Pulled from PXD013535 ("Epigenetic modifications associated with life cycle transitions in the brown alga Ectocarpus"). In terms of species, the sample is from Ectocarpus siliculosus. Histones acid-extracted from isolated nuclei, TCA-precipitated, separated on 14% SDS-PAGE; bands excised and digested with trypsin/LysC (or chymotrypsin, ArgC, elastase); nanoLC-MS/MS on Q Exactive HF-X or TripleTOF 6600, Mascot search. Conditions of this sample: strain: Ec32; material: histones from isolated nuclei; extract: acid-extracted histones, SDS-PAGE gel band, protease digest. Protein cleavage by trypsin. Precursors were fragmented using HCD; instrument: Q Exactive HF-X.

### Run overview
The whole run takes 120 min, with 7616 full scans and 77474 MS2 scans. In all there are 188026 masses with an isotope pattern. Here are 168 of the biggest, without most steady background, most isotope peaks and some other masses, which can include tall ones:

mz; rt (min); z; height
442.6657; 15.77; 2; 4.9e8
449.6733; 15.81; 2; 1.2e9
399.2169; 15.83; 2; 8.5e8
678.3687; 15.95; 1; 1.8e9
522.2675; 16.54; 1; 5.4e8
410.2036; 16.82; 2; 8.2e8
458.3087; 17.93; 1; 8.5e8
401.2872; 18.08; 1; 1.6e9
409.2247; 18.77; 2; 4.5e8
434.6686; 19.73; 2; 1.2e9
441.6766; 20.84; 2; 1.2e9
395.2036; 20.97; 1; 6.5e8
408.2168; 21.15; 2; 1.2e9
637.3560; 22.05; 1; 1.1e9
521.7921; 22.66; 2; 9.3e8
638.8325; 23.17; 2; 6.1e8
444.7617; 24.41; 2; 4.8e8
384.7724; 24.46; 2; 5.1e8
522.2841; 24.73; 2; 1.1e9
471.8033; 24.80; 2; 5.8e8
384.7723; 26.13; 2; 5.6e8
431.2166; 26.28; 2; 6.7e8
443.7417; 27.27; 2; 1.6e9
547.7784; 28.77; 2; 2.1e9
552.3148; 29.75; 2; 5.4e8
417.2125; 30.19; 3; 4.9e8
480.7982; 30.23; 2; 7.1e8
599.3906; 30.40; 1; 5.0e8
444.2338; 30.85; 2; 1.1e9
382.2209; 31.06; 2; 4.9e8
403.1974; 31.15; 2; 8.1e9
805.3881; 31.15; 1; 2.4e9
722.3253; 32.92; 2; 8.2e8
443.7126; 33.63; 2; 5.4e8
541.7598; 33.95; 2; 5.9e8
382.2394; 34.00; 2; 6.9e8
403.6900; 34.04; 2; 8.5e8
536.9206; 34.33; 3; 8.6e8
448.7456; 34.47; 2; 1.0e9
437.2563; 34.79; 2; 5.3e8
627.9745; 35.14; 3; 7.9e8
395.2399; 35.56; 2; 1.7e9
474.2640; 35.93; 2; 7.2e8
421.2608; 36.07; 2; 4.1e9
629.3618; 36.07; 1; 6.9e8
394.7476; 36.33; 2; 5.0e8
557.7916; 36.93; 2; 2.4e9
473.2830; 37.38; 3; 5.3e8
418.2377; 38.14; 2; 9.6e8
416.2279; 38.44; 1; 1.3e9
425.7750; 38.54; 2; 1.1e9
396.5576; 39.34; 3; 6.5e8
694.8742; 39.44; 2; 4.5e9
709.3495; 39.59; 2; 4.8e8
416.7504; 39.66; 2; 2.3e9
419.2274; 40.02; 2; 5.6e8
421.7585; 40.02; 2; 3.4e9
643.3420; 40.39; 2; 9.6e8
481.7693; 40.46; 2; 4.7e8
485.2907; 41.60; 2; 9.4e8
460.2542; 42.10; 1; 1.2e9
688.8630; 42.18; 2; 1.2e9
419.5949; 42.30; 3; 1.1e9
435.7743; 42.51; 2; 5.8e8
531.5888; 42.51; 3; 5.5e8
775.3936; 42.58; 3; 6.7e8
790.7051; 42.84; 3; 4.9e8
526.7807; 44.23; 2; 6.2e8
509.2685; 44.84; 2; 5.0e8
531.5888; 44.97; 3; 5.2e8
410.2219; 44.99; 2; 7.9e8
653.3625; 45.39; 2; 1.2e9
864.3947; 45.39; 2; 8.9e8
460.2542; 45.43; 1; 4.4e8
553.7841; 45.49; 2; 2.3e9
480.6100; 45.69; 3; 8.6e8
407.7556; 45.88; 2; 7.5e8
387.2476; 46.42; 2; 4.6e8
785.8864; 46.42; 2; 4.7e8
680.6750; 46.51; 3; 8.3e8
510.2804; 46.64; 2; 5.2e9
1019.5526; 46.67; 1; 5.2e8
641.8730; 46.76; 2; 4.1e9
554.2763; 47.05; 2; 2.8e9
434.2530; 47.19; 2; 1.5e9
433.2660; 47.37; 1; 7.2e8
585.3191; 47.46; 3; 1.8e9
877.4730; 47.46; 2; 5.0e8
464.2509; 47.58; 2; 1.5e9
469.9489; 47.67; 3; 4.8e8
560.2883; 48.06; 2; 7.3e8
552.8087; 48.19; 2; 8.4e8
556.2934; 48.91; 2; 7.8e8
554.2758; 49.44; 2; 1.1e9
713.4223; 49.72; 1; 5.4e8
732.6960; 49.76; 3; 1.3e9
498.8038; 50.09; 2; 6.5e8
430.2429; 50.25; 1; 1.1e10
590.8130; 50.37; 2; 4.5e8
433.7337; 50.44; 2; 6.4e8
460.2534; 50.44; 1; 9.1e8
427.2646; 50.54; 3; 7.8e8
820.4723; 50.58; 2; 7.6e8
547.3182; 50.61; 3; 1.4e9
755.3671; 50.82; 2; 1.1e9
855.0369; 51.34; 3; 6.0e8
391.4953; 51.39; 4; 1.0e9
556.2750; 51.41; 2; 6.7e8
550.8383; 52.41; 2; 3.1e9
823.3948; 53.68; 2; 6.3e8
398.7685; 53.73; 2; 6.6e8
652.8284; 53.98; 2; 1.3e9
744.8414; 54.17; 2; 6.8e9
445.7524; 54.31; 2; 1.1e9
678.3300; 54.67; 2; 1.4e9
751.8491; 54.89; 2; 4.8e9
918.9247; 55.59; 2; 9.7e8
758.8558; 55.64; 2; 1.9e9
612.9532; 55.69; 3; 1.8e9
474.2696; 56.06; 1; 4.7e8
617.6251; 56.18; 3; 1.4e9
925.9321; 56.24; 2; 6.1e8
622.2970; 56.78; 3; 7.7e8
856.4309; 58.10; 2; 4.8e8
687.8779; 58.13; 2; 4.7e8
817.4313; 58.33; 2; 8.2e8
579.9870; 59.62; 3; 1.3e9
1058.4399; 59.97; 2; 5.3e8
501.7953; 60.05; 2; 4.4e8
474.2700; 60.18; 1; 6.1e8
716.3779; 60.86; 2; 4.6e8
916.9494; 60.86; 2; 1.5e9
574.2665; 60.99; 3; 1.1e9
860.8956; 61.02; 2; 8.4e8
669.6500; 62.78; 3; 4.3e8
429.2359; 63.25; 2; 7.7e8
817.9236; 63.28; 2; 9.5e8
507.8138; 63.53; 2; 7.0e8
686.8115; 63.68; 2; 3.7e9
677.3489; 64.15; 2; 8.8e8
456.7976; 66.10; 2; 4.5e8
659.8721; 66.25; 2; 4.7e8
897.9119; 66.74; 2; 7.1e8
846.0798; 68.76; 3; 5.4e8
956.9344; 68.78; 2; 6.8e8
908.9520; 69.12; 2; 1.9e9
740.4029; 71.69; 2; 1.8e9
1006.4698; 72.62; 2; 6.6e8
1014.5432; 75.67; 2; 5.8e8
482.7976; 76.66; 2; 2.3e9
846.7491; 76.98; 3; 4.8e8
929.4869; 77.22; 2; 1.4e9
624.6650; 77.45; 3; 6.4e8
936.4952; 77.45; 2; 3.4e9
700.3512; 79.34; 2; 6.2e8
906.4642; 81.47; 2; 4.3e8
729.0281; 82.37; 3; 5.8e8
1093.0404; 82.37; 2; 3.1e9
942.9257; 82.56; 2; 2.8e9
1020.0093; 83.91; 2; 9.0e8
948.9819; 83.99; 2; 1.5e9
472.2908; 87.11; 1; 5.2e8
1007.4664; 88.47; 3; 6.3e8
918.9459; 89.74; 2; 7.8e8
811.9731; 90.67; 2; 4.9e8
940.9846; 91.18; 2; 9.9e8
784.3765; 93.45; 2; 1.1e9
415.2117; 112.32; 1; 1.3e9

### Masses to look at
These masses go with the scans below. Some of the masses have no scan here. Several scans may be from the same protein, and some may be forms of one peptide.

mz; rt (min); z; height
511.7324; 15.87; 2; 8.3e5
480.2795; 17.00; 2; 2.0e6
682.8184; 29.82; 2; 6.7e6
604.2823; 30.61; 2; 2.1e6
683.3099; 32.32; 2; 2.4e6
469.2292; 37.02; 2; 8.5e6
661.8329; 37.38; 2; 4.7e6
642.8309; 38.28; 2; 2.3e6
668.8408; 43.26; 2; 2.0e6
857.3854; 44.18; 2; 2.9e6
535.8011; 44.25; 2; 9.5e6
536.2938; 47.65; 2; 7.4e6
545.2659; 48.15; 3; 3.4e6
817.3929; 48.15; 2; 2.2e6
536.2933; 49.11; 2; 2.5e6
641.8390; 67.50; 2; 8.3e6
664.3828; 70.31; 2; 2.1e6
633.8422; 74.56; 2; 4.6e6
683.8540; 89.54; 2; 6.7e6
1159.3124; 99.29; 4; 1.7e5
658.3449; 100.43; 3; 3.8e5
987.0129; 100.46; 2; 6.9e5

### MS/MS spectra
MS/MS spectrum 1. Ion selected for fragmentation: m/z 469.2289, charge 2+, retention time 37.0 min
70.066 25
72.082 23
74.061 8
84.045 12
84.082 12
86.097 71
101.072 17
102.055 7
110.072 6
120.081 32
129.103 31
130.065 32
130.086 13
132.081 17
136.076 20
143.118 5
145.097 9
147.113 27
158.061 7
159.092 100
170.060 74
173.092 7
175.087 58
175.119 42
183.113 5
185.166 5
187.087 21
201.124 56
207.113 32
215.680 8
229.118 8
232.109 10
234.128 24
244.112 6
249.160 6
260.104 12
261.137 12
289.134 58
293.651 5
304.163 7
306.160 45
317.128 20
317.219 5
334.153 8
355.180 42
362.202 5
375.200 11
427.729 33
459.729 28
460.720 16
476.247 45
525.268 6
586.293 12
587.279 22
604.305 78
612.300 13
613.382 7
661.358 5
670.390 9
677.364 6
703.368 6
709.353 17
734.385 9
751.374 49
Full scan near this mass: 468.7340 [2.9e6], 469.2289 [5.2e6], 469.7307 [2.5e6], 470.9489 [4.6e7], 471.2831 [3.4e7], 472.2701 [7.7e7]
Ion assignments:
74.06	imm(T)
84.05	imm(E-H2O)
101.07	imm(Q)
102.06	imm(E)
120.08	imm(F)
159.09	imm(W)
175.12	y1
293.65	y5-H2O 2+
304.16	y2
306.16	a2
334.15	b2
375.20	y3
460.72	prec-NH3 2+
476.25	y4
586.29	y5-H2O
587.28	y5-NH3
604.31	y5
751.37	y6
Call: WFQTAER (confident, 99%)
Source protein: RNA recognition motif-containing protein (Esi_0080_0116, D7G7E1)

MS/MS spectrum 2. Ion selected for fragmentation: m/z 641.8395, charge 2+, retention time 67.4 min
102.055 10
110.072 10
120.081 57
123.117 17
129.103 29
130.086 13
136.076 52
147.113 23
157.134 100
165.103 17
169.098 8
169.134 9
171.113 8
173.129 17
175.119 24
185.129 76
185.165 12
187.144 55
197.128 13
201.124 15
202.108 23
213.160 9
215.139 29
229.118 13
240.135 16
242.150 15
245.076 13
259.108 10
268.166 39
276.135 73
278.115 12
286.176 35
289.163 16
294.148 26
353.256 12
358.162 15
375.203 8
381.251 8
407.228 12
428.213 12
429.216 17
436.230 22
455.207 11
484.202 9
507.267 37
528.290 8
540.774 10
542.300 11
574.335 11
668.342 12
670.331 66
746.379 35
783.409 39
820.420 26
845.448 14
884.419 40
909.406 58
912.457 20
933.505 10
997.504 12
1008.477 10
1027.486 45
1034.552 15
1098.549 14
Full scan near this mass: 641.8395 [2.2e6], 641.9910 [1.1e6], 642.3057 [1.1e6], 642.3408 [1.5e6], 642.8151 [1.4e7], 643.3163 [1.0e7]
Ion assignments:
120.08	imm(F)
129.10	y1-H2O
130.09	y1-NH3
147.11	y1
157.13	a2
185.13	b2
268.17	b3-H2O
286.18	b3
294.15	y2
375.20	internal NFL
381.25	b4-H2O
407.23	y3
540.77	y9-H2O 2+
668.34	y5
820.42	y7-CH4SO
884.42	y7
933.51	y8-CH4SO
997.50	y8
1034.55	y9-CH4SO
1098.55	y9
Call: ALTLTDNFLM(ox)K (confident, 99%)
Source protein: RNA recognition motif-containing protein (Esi_0080_0116, D7G7E1)

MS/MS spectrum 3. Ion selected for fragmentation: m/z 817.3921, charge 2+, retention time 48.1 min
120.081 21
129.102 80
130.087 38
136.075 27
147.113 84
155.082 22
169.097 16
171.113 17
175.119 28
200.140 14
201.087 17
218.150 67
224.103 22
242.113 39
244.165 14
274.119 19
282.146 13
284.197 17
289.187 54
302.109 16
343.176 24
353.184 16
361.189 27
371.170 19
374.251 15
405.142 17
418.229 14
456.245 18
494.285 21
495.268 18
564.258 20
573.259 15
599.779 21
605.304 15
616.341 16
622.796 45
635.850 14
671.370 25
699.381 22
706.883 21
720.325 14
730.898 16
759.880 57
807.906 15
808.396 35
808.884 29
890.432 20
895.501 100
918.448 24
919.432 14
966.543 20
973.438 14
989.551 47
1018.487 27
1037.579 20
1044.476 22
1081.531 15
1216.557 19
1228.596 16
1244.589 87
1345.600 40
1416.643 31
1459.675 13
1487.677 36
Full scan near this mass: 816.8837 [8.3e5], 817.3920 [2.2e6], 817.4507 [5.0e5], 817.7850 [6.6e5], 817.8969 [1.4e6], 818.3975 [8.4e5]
Ion assignments:
129.10	y1-H2O
130.09	y1-NH3
147.11	y1
200.14	y2-H2O
218.15	y2
274.12	a2
289.19	y3
418.23	y4
494.29	y10 2+
564.26	b10-H2O 2+
573.26	b10 2+
599.78	b11-H2O 2+
759.88	y14 2+
808.40	prec-H2O 2+
808.88	prec-NH3 2+
973.44	b8
1044.48	b9
1216.56	b11
1345.60	b12
1416.64	b13
1459.68	a14
1487.68	b14
Call: DWTEDRVAATAEAAK (confident, 99%)
Source protein: RNA recognition motif-containing protein (Esi_0080_0116, D7G7E1)

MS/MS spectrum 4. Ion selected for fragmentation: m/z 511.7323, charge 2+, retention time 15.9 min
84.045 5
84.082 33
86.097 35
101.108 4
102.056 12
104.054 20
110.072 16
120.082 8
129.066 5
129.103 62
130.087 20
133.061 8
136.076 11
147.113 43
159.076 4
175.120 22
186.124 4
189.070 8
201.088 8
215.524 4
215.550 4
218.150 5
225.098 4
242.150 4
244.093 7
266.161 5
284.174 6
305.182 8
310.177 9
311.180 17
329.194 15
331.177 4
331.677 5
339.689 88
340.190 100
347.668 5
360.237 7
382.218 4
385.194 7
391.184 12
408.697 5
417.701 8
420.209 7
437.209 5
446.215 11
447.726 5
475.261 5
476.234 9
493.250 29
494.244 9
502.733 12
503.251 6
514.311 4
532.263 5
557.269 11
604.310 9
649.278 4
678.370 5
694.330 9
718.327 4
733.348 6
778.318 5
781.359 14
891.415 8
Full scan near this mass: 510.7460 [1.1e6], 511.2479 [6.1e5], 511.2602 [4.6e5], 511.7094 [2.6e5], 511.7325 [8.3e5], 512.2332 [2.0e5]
Ion assignments:
84.05	imm(E-H2O)
84.08	imm(K-NH3)
101.11	imm(K)
102.06	imm(E)
104.05	imm(M)
129.10	y1-H2O
130.09	y1-NH3
147.11	y1
189.07	b2
360.24	y3
408.70	y7-H2O 2+
417.70	y7 2+
437.21	y8-H2O 2+
446.22	y8 2+
475.26	y4
502.73	prec-H2O 2+
604.31	y5
733.35	y6
891.42	y8
Call: MGTEEDGRK (confident, 99%)
Source protein: RNA recognition motif-containing protein (Esi_0080_0116, D7G7E1)
Looks chimeric with: AGISHHDSAK, 2+, precursor 511.75. Ions: b2 129.07, y2 218.15, b3 242.15, y3 305.18, y4 420.21, y5 557.27, y6 694.33, b7 718.33, y7 781.36

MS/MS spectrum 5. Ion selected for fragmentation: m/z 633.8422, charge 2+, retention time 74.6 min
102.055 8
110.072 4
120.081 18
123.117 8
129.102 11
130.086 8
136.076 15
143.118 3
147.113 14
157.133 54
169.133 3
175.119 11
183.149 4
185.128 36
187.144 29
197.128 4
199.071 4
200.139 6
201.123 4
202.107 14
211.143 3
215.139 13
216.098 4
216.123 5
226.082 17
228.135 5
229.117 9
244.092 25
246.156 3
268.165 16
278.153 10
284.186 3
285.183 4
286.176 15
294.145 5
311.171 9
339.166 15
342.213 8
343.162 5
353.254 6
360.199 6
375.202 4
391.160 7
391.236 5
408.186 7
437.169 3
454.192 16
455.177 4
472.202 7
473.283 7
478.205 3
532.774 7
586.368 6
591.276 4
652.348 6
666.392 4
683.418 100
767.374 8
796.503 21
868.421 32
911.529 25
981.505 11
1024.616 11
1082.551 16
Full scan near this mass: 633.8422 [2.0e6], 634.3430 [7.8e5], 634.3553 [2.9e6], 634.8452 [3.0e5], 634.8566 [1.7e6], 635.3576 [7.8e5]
Against scan 2, this peptide measures about 15.99 Da lighter. Recurring here: scan 2's b2, b3 and y1. Shifted by that mass: that scan's y2 to 278.15, y3 to 391.24, y5 to 652.35, y7 to 868.42, y8 to 981.51.
Ion assignments:
120.08	imm(F)
129.10	y1-H2O
130.09	y1-NH3
147.11	y1
157.13	a2
185.13	b2
268.17	b3-H2O
278.15	y2
286.18	b3
375.20	internal NFL
391.24	y3
532.77	y9-H2O 2+
652.35	y5
767.37	y6
868.42	y7
981.51	y8
1082.55	y9
Call: ALTLTDNFLMK (confident, 99%)
Source protein: RNA recognition motif-containing protein (Esi_0080_0116, D7G7E1)
Looks chimeric with: ENLDLPLLNAR, 2+, precursor 634.35. Ions: y1 175.12, b2 244.09, y2 246.16, y3 360.20, b4 472.20, y4 473.28, y5 586.37, y6 683.42, y7 796.50, y8 911.53, y9 1024.62

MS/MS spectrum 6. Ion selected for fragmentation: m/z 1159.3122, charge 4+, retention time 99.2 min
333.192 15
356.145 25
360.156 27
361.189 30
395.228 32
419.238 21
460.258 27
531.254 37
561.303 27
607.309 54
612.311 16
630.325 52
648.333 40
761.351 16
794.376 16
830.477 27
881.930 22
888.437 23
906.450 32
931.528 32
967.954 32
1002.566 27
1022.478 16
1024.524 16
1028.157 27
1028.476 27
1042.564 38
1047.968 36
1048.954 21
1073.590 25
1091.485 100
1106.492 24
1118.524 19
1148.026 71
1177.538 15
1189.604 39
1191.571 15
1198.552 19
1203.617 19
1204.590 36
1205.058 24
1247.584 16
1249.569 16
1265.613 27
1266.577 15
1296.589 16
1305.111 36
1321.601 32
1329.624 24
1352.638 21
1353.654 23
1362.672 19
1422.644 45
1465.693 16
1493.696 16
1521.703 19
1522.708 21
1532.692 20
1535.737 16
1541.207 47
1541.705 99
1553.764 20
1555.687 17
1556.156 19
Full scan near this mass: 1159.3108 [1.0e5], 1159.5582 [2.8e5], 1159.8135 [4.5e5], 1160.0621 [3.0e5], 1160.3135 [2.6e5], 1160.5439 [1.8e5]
Ion assignments: nothing assigned
Call: no reliable match

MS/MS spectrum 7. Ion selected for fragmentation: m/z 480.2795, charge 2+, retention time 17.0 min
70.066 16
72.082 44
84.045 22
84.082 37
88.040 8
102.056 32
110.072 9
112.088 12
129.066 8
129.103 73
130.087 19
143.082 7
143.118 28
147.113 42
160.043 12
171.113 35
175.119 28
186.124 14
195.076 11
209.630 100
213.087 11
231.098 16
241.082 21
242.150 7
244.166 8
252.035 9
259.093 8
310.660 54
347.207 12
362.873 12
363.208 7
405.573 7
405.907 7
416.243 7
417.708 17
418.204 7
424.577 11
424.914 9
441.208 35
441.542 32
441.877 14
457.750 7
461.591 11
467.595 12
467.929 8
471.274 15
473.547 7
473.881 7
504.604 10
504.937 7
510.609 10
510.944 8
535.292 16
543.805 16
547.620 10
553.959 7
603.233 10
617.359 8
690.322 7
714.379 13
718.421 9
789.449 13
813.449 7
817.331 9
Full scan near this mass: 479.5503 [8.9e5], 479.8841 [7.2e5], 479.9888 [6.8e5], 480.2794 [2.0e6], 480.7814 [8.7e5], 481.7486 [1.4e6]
Ion assignments:
72.08	imm(V)
84.05	imm(E-H2O)
84.08	imm(K-NH3)
102.06	imm(E)
129.10	y1-H2O
130.09	y1-NH3
143.12	a2
147.11	y1
171.11	b2
242.15	b3
471.27	prec-H2O 2+
617.36	y6
789.45	y8
813.45	b9
Call: VAATAEAAKK (fairly confident, 90%)
Source protein: RNA recognition motif-containing protein (Esi_0080_0116, D7G7E1)

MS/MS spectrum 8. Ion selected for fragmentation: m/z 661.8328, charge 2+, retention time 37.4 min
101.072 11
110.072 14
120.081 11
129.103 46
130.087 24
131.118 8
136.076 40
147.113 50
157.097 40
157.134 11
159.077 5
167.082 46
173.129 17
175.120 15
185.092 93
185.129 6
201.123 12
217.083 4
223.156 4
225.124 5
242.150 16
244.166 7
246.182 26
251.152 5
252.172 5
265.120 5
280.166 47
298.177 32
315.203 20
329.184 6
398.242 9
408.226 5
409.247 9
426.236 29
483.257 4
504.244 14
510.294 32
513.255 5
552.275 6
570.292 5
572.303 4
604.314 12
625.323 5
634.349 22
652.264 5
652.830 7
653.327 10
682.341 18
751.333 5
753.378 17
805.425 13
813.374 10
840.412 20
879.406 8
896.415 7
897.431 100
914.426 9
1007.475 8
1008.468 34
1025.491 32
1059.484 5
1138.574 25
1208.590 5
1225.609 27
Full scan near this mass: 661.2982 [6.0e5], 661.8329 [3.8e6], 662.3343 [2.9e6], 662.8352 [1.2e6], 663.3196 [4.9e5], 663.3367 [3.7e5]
Ion assignments:
101.07	imm(Q)
129.10	y1-H2O
130.09	y1-NH3
136.08	imm(Y)
147.11	y1
157.10	a2
159.08	internal SA
167.08	b2-H2O
173.13	internal SL-CO
185.09	b2
201.12	internal SL
217.08	internal DT
242.15	internal LQ
246.18	y2
265.12	internal TY
280.17	b3-H2O
298.18	b3
329.18	internal SLQ
398.24	a4
408.23	b4-H2O
409.25	y3
426.24	b4
483.26	b5
504.24	y10-H2O 2+
510.29	y4
552.28	b6-H2O
570.29	b6
625.32	y5
652.83	prec-H2O 2+
653.33	prec-NH3 2+
682.34	y6
753.38	y7
813.37	b9
840.41	y8
896.42	b10-H2O
897.43	y9
914.43	b10
1007.48	y10-H2O
1008.47	y10-NH3
1025.49	y10
1059.48	b11-H2O
1138.57	y11
1208.59	y12-NH3
1225.61	y12
Call: PSLQGSAGDTYVK (confident, 99%)
Source protein: RNA recognition motif-containing protein (Esi_0080_0116, D7G7E1)

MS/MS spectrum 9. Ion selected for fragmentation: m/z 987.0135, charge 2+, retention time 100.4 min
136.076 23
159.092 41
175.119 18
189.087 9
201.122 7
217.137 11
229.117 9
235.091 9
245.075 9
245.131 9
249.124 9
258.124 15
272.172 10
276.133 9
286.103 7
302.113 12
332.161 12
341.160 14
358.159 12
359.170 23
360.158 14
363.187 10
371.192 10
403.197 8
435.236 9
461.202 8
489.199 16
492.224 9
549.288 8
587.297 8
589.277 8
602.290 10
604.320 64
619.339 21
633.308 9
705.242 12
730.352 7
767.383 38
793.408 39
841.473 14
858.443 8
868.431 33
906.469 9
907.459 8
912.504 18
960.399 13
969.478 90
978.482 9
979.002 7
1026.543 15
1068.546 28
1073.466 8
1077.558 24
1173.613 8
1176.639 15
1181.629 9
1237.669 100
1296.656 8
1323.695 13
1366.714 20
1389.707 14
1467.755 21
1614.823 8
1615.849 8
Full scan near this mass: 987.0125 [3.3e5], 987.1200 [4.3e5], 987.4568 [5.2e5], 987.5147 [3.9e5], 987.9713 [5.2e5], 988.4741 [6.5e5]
Ion assignments:
258.12	b3-H2O
276.13	b3
363.19	y3
549.29	y5
633.31	b6-NH3
793.41	y7
1077.56	y10
1323.70	y12
Call: FAGFNLFVGNIPFSVSEK (fairly confident, 90%)
Source protein: RNA recognition motif-containing protein (Esi_0080_0116, D7G7E1)
Looks chimeric with: MLDELQDDISNSDWDLVTTYPNAFR, 3+, precursor 986.79. Ions: y1 175.12, b2 245.13, b3 360.16, b4 489.20, b5 602.29, y5 604.32, y6 767.38, y7 868.43, b8 960.40, y8 969.48, y9 1068.55, y10 1181.63, y11 1296.66

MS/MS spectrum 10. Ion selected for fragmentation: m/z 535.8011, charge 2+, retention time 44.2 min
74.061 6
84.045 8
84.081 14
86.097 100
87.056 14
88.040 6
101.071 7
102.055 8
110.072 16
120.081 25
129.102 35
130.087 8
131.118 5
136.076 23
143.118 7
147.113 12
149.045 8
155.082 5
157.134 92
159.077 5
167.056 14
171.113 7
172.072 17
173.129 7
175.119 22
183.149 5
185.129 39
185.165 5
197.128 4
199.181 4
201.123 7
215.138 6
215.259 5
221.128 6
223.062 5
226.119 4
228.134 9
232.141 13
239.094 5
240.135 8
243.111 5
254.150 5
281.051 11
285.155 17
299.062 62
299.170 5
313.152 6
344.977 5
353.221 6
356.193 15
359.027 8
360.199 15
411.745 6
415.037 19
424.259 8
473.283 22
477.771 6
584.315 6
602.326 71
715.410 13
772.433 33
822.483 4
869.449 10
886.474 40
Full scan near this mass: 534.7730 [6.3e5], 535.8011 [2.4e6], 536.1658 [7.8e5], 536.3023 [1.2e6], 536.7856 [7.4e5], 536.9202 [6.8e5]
Ion assignments:
84.05	imm(E-H2O)
86.10	imm(L/I)
87.06	imm(N)
101.07	imm(Q)
102.06	imm(E)
143.12	internal GI-CO
157.13	a2
171.11	internal GI
172.07	internal NG
175.12	y1
185.13	b2
228.13	internal LN
232.14	y2
285.16	internal LNG
299.17	b3
356.19	b4
360.20	y3
473.28	y4
584.32	y5-H2O
602.33	y5
715.41	y6
772.43	y7
869.45	y8-NH3
886.47	y8
Call: ALNGIEIQGR (confident, 99%)
Source protein: RNA recognition motif-containing protein (Esi_0080_0116, D7G7E1)

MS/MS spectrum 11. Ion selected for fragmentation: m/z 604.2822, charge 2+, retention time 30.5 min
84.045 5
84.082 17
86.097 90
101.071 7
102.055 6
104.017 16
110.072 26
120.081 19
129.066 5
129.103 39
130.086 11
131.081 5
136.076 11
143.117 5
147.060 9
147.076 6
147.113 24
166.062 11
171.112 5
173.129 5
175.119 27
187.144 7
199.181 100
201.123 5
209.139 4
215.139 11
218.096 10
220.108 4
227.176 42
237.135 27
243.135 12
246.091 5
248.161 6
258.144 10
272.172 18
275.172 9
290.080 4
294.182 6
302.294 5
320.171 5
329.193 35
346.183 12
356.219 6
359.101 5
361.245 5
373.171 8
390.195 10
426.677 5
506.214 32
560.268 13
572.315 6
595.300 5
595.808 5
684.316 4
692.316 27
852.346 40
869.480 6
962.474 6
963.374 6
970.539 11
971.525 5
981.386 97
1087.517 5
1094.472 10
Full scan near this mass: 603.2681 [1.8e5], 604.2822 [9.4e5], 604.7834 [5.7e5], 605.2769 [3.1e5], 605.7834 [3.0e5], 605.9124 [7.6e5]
Ion assignments:
84.05	imm(E-H2O)
86.10	imm(L/I)
102.06	imm(E)
175.12	y1
199.18	a2
215.14	internal IE-CO
227.18	b2
243.14	internal IE
290.08	internal EC(cam)
346.18	y3
356.22	b3
426.68	y7 2+
506.21	y4
692.32	y6
852.35	y7
963.37	y8-H2O
981.39	y8
1094.47	y9
Call: IIEC(cam)SVC(cam)GNR (confident, 99%)
Source protein: RNA recognition motif-containing protein (Esi_0080_0116, D7G7E1)

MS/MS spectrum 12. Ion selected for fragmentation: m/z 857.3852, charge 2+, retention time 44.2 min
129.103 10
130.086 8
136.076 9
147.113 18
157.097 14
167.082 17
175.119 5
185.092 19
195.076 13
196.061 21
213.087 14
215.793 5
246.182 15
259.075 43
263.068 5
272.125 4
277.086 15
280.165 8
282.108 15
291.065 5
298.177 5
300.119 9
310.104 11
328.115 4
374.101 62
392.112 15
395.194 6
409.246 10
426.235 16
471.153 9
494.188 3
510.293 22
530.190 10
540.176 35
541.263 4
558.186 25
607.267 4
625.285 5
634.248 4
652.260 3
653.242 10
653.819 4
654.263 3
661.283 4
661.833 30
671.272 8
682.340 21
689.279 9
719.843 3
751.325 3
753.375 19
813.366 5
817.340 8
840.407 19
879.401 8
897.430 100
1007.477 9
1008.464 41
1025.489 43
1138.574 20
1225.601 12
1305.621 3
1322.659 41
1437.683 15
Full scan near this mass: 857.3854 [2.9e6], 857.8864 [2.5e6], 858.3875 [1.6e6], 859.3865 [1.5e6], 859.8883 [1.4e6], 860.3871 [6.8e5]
Compared with scan 8, the neutral mass is about 391.10 Da heavier. Recurring here: that scan's y4, y6, y7, y8, y9, y10, y11 and y12. Shifted by that mass: scan 8's b3 to 689.28 (b6 here), b4 to 817.34 (b7 here).
Ion assignments:
129.10	y1-H2O
130.09	y1-NH3
136.08	imm(Y)
147.11	y1
157.10	internal PS-CO
167.08	internal PS-H2O
185.09	internal PS
213.09	b2-CH4SO
246.18	y2
259.08	b2-H2O
263.07	internal M(ox)D
277.09	b2
280.17	internal PSL-H2O
282.11	internal DPS-H2O
298.18	internal PSL
300.12	internal DPS
328.12	b3-CH4SO
374.10	b3-H2O
392.11	b3
409.25	y3
426.24	internal PSLQ
471.15	b4-H2O
510.29	y4
558.19	b5-H2O
625.29	b6-CH4SO
661.28	a6
661.83	y13 2+
671.27	b6-H2O
682.34	y6
689.28	b6
753.38	y7
817.34	b7
840.41	y8
897.43	y9
1007.48	y10-H2O
1008.46	y10-NH3
1025.49	y10
1138.57	y11
1225.60	y12
1305.62	y13-NH3
1322.66	y13
1437.68	y14
Call: EM(ox)DPSLQGSAGDTYVK (confident, 99%)
Source protein: RNA recognition motif-containing protein (Esi_0080_0116, D7G7E1)

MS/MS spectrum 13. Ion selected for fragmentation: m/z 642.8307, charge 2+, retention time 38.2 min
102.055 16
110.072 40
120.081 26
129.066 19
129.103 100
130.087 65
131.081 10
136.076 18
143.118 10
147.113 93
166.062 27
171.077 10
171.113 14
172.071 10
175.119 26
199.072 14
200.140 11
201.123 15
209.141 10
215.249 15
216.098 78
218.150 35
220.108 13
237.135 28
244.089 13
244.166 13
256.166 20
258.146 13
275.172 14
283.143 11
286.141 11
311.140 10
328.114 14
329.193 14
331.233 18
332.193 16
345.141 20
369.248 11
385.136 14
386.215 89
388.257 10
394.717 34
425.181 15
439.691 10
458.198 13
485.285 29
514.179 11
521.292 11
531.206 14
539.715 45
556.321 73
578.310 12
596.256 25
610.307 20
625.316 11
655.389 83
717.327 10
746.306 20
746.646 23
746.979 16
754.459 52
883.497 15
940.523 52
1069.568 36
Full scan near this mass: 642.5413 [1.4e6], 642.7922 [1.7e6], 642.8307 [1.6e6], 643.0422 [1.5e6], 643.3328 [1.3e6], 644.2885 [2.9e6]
Ion assignments:
102.06	imm(E)
175.12	y1
199.07	b2-NH3
216.10	b2
286.14	internal GEV
328.11	b3-NH3
329.19	y3
345.14	b3
369.25	internal VVAV
385.14	b4-NH3
386.22	y4
485.29	y5
514.18	b5-NH3
531.21	b5
556.32	y6
655.39	y7
754.46	y8
883.50	y9
940.52	y10
1069.57	y11
Call: TNEGEVVAVGPGR (confident, 99%)
Source protein: Uncharacterized protein (Esi_0000_0403, D8LBE6)

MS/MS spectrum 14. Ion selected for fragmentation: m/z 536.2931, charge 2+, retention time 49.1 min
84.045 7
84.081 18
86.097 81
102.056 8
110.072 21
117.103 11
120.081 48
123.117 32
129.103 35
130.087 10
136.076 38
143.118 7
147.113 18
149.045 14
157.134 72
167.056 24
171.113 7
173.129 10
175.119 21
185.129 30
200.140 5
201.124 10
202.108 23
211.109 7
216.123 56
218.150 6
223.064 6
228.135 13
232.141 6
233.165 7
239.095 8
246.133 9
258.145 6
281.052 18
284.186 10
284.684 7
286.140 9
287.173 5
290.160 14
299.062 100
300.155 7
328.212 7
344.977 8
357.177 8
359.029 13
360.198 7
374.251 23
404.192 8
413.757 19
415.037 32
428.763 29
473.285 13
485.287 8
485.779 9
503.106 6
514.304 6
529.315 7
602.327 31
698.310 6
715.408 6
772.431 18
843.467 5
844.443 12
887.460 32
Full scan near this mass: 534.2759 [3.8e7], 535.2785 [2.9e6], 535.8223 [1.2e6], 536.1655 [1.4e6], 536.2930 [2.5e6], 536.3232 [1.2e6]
Compared with scan 10, the neutral mass is about 0.98 Da heavier. Shared peaks include scan 10's b2, y1, y2, y3, y4, y5, y6 and y7. Moved by the same mass: that scan's b3 to 300.16, b4 to 357.18, y8 to 887.46.
Ion assignments:
84.05	imm(E-H2O)
86.10	imm(L/I)
102.06	imm(E)
157.13	a2
175.12	y1
185.13	b2
232.14	y2
286.14	internal LN(deam)G
300.16	b3
357.18	b4
360.20	y3
473.29	y4
602.33	y5
715.41	y6
772.43	y7
887.46	y8
Call: ALN(deam)GIEIQGR (confident, 99%)
Source protein: RNA recognition motif-containing protein (Esi_0080_0116, D7G7E1)

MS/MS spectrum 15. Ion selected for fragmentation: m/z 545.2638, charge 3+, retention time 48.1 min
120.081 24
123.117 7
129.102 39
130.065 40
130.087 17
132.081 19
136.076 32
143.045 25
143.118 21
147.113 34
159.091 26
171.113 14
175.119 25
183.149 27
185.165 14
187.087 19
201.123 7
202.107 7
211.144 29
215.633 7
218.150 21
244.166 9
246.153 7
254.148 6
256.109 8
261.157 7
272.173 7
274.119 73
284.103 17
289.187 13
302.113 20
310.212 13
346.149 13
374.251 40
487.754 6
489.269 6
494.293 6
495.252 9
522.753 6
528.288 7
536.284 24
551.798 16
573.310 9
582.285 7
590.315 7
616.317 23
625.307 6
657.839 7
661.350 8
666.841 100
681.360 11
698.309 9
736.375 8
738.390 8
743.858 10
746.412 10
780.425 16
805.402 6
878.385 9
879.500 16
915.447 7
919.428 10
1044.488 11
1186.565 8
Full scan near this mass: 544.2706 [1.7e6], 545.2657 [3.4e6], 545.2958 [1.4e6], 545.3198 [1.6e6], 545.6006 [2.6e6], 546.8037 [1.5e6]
The same neutral mass as scan 3, at another charge and at about the same time. The peaks in common include scan 3's y1, y2 and y3.
Ion assignments:
129.10	y1-H2O
130.09	y1-NH3
147.11	y1
159.09	imm(W)
201.12	y2-NH3
218.15	y2
274.12	a2
284.10	b2-H2O
289.19	y3
302.11	b2
489.27	y5
551.80	y11 2+
590.32	y6
616.32	y12 2+
657.84	y13-H2O 2+
661.35	y7
666.84	y13 2+
Call: DWTEDRVAATAEAAK (confident, 99%)
Source protein: RNA recognition motif-containing protein (Esi_0080_0116, D7G7E1)

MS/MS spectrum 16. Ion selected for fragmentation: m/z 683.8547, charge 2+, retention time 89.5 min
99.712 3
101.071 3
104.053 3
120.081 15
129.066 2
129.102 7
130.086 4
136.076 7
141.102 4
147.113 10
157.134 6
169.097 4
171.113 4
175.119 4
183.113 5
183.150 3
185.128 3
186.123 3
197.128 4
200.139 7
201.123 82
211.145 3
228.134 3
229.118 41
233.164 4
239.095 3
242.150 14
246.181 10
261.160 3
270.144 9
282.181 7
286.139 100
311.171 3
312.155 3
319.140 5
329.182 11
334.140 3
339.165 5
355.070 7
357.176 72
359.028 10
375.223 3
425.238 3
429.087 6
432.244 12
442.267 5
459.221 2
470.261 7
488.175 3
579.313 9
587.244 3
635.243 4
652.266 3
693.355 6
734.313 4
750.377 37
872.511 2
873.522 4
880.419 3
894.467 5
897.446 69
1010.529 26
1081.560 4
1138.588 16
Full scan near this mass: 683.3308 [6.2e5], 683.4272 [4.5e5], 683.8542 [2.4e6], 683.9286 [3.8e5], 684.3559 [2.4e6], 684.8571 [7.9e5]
Ion assignments:
101.07	internal GA-CO
120.08	imm(F)
129.07	internal GA
129.10	y1-H2O
130.09	y1-NH3
147.11	y1
157.13	internal AI-CO
171.11	internal LG
185.13	internal AI
201.12	a2
229.12	b2
233.16	internal IF-CO
242.15	internal LGA
246.18	y2
261.16	internal IF
286.14	b3
319.14	internal FGN
329.18	a4
334.14	internal FGE
339.17	b4-H2O
357.18	b4
375.22	y3
432.24	y4
442.27	a5
470.26	b5
579.31	y5
693.36	y6
750.38	y7
880.42	y8-NH3
897.45	y8
1010.53	y9
1081.56	y10
1138.59	y11
Call: DLGAIFGNFGEVK (confident, 99%)
Source protein: RNA recognition motif-containing protein (Esi_0080_0116, D7G7E1)

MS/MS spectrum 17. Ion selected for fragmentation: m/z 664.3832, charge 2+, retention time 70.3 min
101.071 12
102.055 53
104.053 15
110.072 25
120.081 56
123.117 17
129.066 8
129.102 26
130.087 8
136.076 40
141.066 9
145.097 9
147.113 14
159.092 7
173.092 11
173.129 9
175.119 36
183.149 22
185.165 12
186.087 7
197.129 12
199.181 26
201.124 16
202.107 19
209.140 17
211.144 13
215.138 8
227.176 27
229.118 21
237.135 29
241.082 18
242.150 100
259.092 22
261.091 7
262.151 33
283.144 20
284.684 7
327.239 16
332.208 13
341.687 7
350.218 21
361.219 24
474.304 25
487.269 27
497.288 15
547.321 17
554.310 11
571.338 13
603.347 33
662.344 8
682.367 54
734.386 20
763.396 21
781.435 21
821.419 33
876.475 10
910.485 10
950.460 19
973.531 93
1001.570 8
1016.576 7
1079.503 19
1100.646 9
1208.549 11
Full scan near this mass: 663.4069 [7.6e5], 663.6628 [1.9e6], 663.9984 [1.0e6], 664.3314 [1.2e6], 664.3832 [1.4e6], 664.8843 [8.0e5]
Ion assignments:
101.07	a2
129.07	b2
175.12	y1
242.15	b3
487.27	y9 2+
547.32	y5
662.34	y6
763.40	y7
876.48	y8
973.53	y9
Call: AGLLPLTDGTTLR (confident, 99%)
Source protein: Uncharacterized protein (Esi_0009_0164, D8LTT9)
Looks chimeric with: HVIFGQVEEESMELVSR, 3+, precursor 663.66. Ions: b2 237.14, y2 262.15, b3 350.22, y3 361.22, y4 474.30, b4 497.29, b5 554.31, y5 603.35, b6 682.37, y6 734.39, b7 781.44, y7 821.42, y8 950.46, y9 1079.50, y10 1208.55

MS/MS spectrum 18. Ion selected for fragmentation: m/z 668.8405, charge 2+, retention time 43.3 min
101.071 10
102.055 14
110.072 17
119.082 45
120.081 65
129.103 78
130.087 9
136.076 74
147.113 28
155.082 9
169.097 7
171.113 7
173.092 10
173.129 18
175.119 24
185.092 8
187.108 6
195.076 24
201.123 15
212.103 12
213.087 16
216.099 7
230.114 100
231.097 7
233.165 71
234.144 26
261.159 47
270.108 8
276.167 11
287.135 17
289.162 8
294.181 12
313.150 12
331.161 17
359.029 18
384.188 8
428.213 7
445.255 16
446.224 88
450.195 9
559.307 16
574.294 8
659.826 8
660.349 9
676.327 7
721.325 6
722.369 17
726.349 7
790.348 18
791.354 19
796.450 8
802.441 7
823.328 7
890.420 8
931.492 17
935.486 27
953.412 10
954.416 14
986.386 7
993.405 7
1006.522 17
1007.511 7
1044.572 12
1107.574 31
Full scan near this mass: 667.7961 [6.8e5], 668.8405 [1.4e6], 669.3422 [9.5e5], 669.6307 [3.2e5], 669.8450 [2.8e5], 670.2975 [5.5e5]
Ion assignments:
101.07	imm(Q)
129.10	y1-H2O
130.09	y1-NH3
136.08	imm(Y)
147.11	y1
155.08	internal TA-H2O
173.09	internal TA
212.10	b2-H2O
213.09	b2-NH3
230.11	b2
234.14	y2
287.14	internal TAGG
313.15	b3-H2O
331.16	b3
384.19	b4-H2O
428.21	y4-H2O
446.22	y4
559.31	y5
722.37	y6
935.49	y9
1006.52	y10
1107.57	y11
Call: TQTAGGVYLPDSK (confident, 99%)
Source protein: Uncharacterized protein (Esi_0000_0403, D8LBE6)

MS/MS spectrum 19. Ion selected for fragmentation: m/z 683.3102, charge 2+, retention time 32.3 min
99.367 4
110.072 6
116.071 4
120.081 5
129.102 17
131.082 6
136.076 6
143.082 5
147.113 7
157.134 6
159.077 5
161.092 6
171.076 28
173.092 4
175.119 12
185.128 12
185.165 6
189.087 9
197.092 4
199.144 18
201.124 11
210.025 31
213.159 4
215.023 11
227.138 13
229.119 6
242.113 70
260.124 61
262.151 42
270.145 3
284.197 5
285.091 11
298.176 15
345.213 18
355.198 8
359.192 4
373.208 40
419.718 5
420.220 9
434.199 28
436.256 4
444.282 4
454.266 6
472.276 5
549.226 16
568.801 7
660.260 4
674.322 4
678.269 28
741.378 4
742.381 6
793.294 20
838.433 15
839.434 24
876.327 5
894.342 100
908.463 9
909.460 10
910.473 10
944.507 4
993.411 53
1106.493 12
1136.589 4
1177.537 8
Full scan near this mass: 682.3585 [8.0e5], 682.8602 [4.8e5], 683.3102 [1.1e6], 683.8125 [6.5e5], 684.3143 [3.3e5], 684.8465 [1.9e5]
Ion assignments:
157.13	internal AL-CO
161.09	a2
171.08	b2-H2O
173.09	internal TA
175.12	y1
185.13	internal AL
185.17	internal LV-CO
189.09	b2
201.12	internal VT
213.16	internal LV
242.11	b3-H2O
260.12	b3
262.15	y2
284.20	internal ALV
345.21	a4
355.20	b4-H2O
373.21	b4
434.20	y4
444.28	a5
454.27	b5-H2O
472.28	b5
549.23	y5
660.26	y6-H2O
678.27	y6
793.29	y7
876.33	y8-H2O
894.34	y8
993.41	y9
1106.49	y10
1177.54	y11
Call: STALVTDEN(deam)GDSR (confident, 99%)
Source protein: RNA recognition motif-containing protein (Esi_0080_0116, D7G7E1)

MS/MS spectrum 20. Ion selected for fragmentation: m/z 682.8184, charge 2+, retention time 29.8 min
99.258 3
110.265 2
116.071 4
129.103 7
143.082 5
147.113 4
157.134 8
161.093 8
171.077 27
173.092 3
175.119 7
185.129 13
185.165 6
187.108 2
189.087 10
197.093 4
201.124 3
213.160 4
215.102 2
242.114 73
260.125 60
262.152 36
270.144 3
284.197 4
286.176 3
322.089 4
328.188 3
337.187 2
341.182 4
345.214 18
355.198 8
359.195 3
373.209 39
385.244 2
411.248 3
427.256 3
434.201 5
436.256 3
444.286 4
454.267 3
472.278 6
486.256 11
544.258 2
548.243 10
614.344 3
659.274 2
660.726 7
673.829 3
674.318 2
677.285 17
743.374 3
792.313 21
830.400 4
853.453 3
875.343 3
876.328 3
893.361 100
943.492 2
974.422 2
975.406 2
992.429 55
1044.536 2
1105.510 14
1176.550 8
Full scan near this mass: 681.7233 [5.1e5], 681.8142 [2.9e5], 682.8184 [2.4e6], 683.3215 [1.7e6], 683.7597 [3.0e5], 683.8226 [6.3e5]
Relative to scan 19, the neutral mass is about 0.98 Da lighter. Recurring here: scan 19's b2, b3, b4, b5, y1, y2 and y4. Shifted by that mass: scan 19's y5 to 548.24, y6 to 677.29, y7 to 792.31, y8 to 893.36, y9 to 992.43.
Ion assignments:
157.13	internal AL-CO
161.09	a2
171.08	b2-H2O
173.09	internal TA
175.12	y1
185.13	internal AL
185.17	internal LV-CO
189.09	b2
201.12	internal VT
213.16	internal LV
242.11	b3-H2O
260.13	b3
262.15	y2
284.20	internal ALV
286.18	internal TAL
345.21	a4
355.20	b4-H2O
373.21	b4
385.24	internal TALV
434.20	y4
444.29	a5
454.27	b5-H2O
472.28	b5
544.26	y10-H2O 2+
548.24	y5
659.27	y6-H2O
677.29	y6
792.31	y7
875.34	y8-H2O
876.33	y8-NH3
893.36	y8
974.42	y9-H2O
975.41	y9-NH3
992.43	y9
1105.51	y10
1176.55	y11
Call: STALVTDENGDSR (confident, 99%)
Source protein: RNA recognition motif-containing protein (Esi_0080_0116, D7G7E1)

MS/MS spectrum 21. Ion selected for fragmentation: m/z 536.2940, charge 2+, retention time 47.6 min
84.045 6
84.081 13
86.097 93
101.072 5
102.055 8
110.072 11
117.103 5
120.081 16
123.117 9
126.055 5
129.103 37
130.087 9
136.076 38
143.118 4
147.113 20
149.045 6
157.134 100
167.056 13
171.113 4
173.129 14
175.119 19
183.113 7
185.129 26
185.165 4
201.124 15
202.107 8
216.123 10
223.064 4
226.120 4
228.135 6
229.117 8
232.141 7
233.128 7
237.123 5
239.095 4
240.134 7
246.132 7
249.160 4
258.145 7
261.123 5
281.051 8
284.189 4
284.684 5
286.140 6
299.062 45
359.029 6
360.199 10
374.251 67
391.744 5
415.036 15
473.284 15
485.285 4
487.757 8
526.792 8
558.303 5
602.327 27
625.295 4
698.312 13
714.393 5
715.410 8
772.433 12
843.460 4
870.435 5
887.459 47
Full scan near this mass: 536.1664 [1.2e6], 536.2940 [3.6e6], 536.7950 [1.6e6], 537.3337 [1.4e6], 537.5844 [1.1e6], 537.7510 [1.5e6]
Same precursor as scan 14, but 2 min earlier. Recurring here: scan 14's y1, y2, y3, y4, y5, y6, y7 and y8.
Ion assignments:
84.05	imm(E-H2O)
86.10	imm(L/I)
101.07	imm(Q)
102.06	imm(E)
143.12	internal GI-CO
157.13	a2
171.11	internal GI
175.12	y1
185.13	b2
201.12	internal LN(deam)-CO
229.12	internal LN(deam)
232.14	y2
286.14	internal LN(deam)G
360.20	y3
473.28	y4
602.33	y5
715.41	y6
772.43	y7
870.44	y8-NH3
887.46	y8
Call: ALN(deam)GIEIQGR (confident, 99%)
Source protein: RNA recognition motif-containing protein (Esi_0080_0116, D7G7E1)

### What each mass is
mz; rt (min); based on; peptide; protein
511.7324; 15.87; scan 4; MGTEEDGRK; RNA recognition motif-containing protein (D7G7E1)
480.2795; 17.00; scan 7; VAATAEAAKK; RNA recognition motif-containing protein (D7G7E1)
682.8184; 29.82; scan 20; STALVTDENGDSR; RNA recognition motif-containing protein (D7G7E1)
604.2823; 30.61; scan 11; IIEC(cam)SVC(cam)GNR; RNA recognition motif-containing protein (D7G7E1)
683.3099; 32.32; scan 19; STALVTDEN(deam)GDSR; RNA recognition motif-containing protein (D7G7E1)
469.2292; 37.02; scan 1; WFQTAER; RNA recognition motif-containing protein (D7G7E1)
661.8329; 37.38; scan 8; PSLQGSAGDTYVK; RNA recognition motif-containing protein (D7G7E1)
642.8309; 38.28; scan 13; TNEGEVVAVGPGR; Uncharacterized protein (D8LBE6)
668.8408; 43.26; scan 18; TQTAGGVYLPDSK; Uncharacterized protein (D8LBE6)
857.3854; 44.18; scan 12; EM(ox)DPSLQGSAGDTYVK; RNA recognition motif-containing protein (D7G7E1)
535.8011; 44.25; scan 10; ALNGIEIQGR; RNA recognition motif-containing protein (D7G7E1)
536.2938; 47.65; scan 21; ALN(deam)GIEIQGR; RNA recognition motif-containing protein (D7G7E1)
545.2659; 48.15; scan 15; DWTEDRVAATAEAAK; RNA recognition motif-containing protein (D7G7E1)
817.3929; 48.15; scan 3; DWTEDRVAATAEAAK; RNA recognition motif-containing protein (D7G7E1)
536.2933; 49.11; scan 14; ALN(deam)GIEIQGR; RNA recognition motif-containing protein (D7G7E1)
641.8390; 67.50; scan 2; ALTLTDNFLM(ox)K; RNA recognition motif-containing protein (D7G7E1)
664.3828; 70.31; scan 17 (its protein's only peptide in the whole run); AGLLPLTDGTTLR; Uncharacterized protein (D8LTT9) (rests on one peptide)
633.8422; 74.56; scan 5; ALTLTDNFLMK; RNA recognition motif-containing protein (D7G7E1)
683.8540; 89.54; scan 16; DLGAIFGNFGEVK; RNA recognition motif-containing protein (D7G7E1)
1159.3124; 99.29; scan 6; unknown; -
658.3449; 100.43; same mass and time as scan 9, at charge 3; FAGFNLFVGNIPFSVSEK; RNA recognition motif-containing protein (D7G7E1)
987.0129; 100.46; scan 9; FAGFNLFVGNIPFSVSEK; RNA recognition motif-containing protein (D7G7E1)

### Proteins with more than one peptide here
- Scans 1, 2, 3, 4, 5, 7, 8, 9, 10, 11, 12, 14, 15, 16, 19, 20 and 21: 12 peptides of RNA recognition motif-containing protein (Esi_0080_0116, D7G7E1). These scans cover residues 126-141, 161-248, 255-263 and 267-276 of its 346 residues.
- Scans 13 and 18: 2 peptides of Uncharacterized protein (Esi_0000_0403, D8LBE6). These scans cover residues 24-36 and 40-52 of its 101 residues.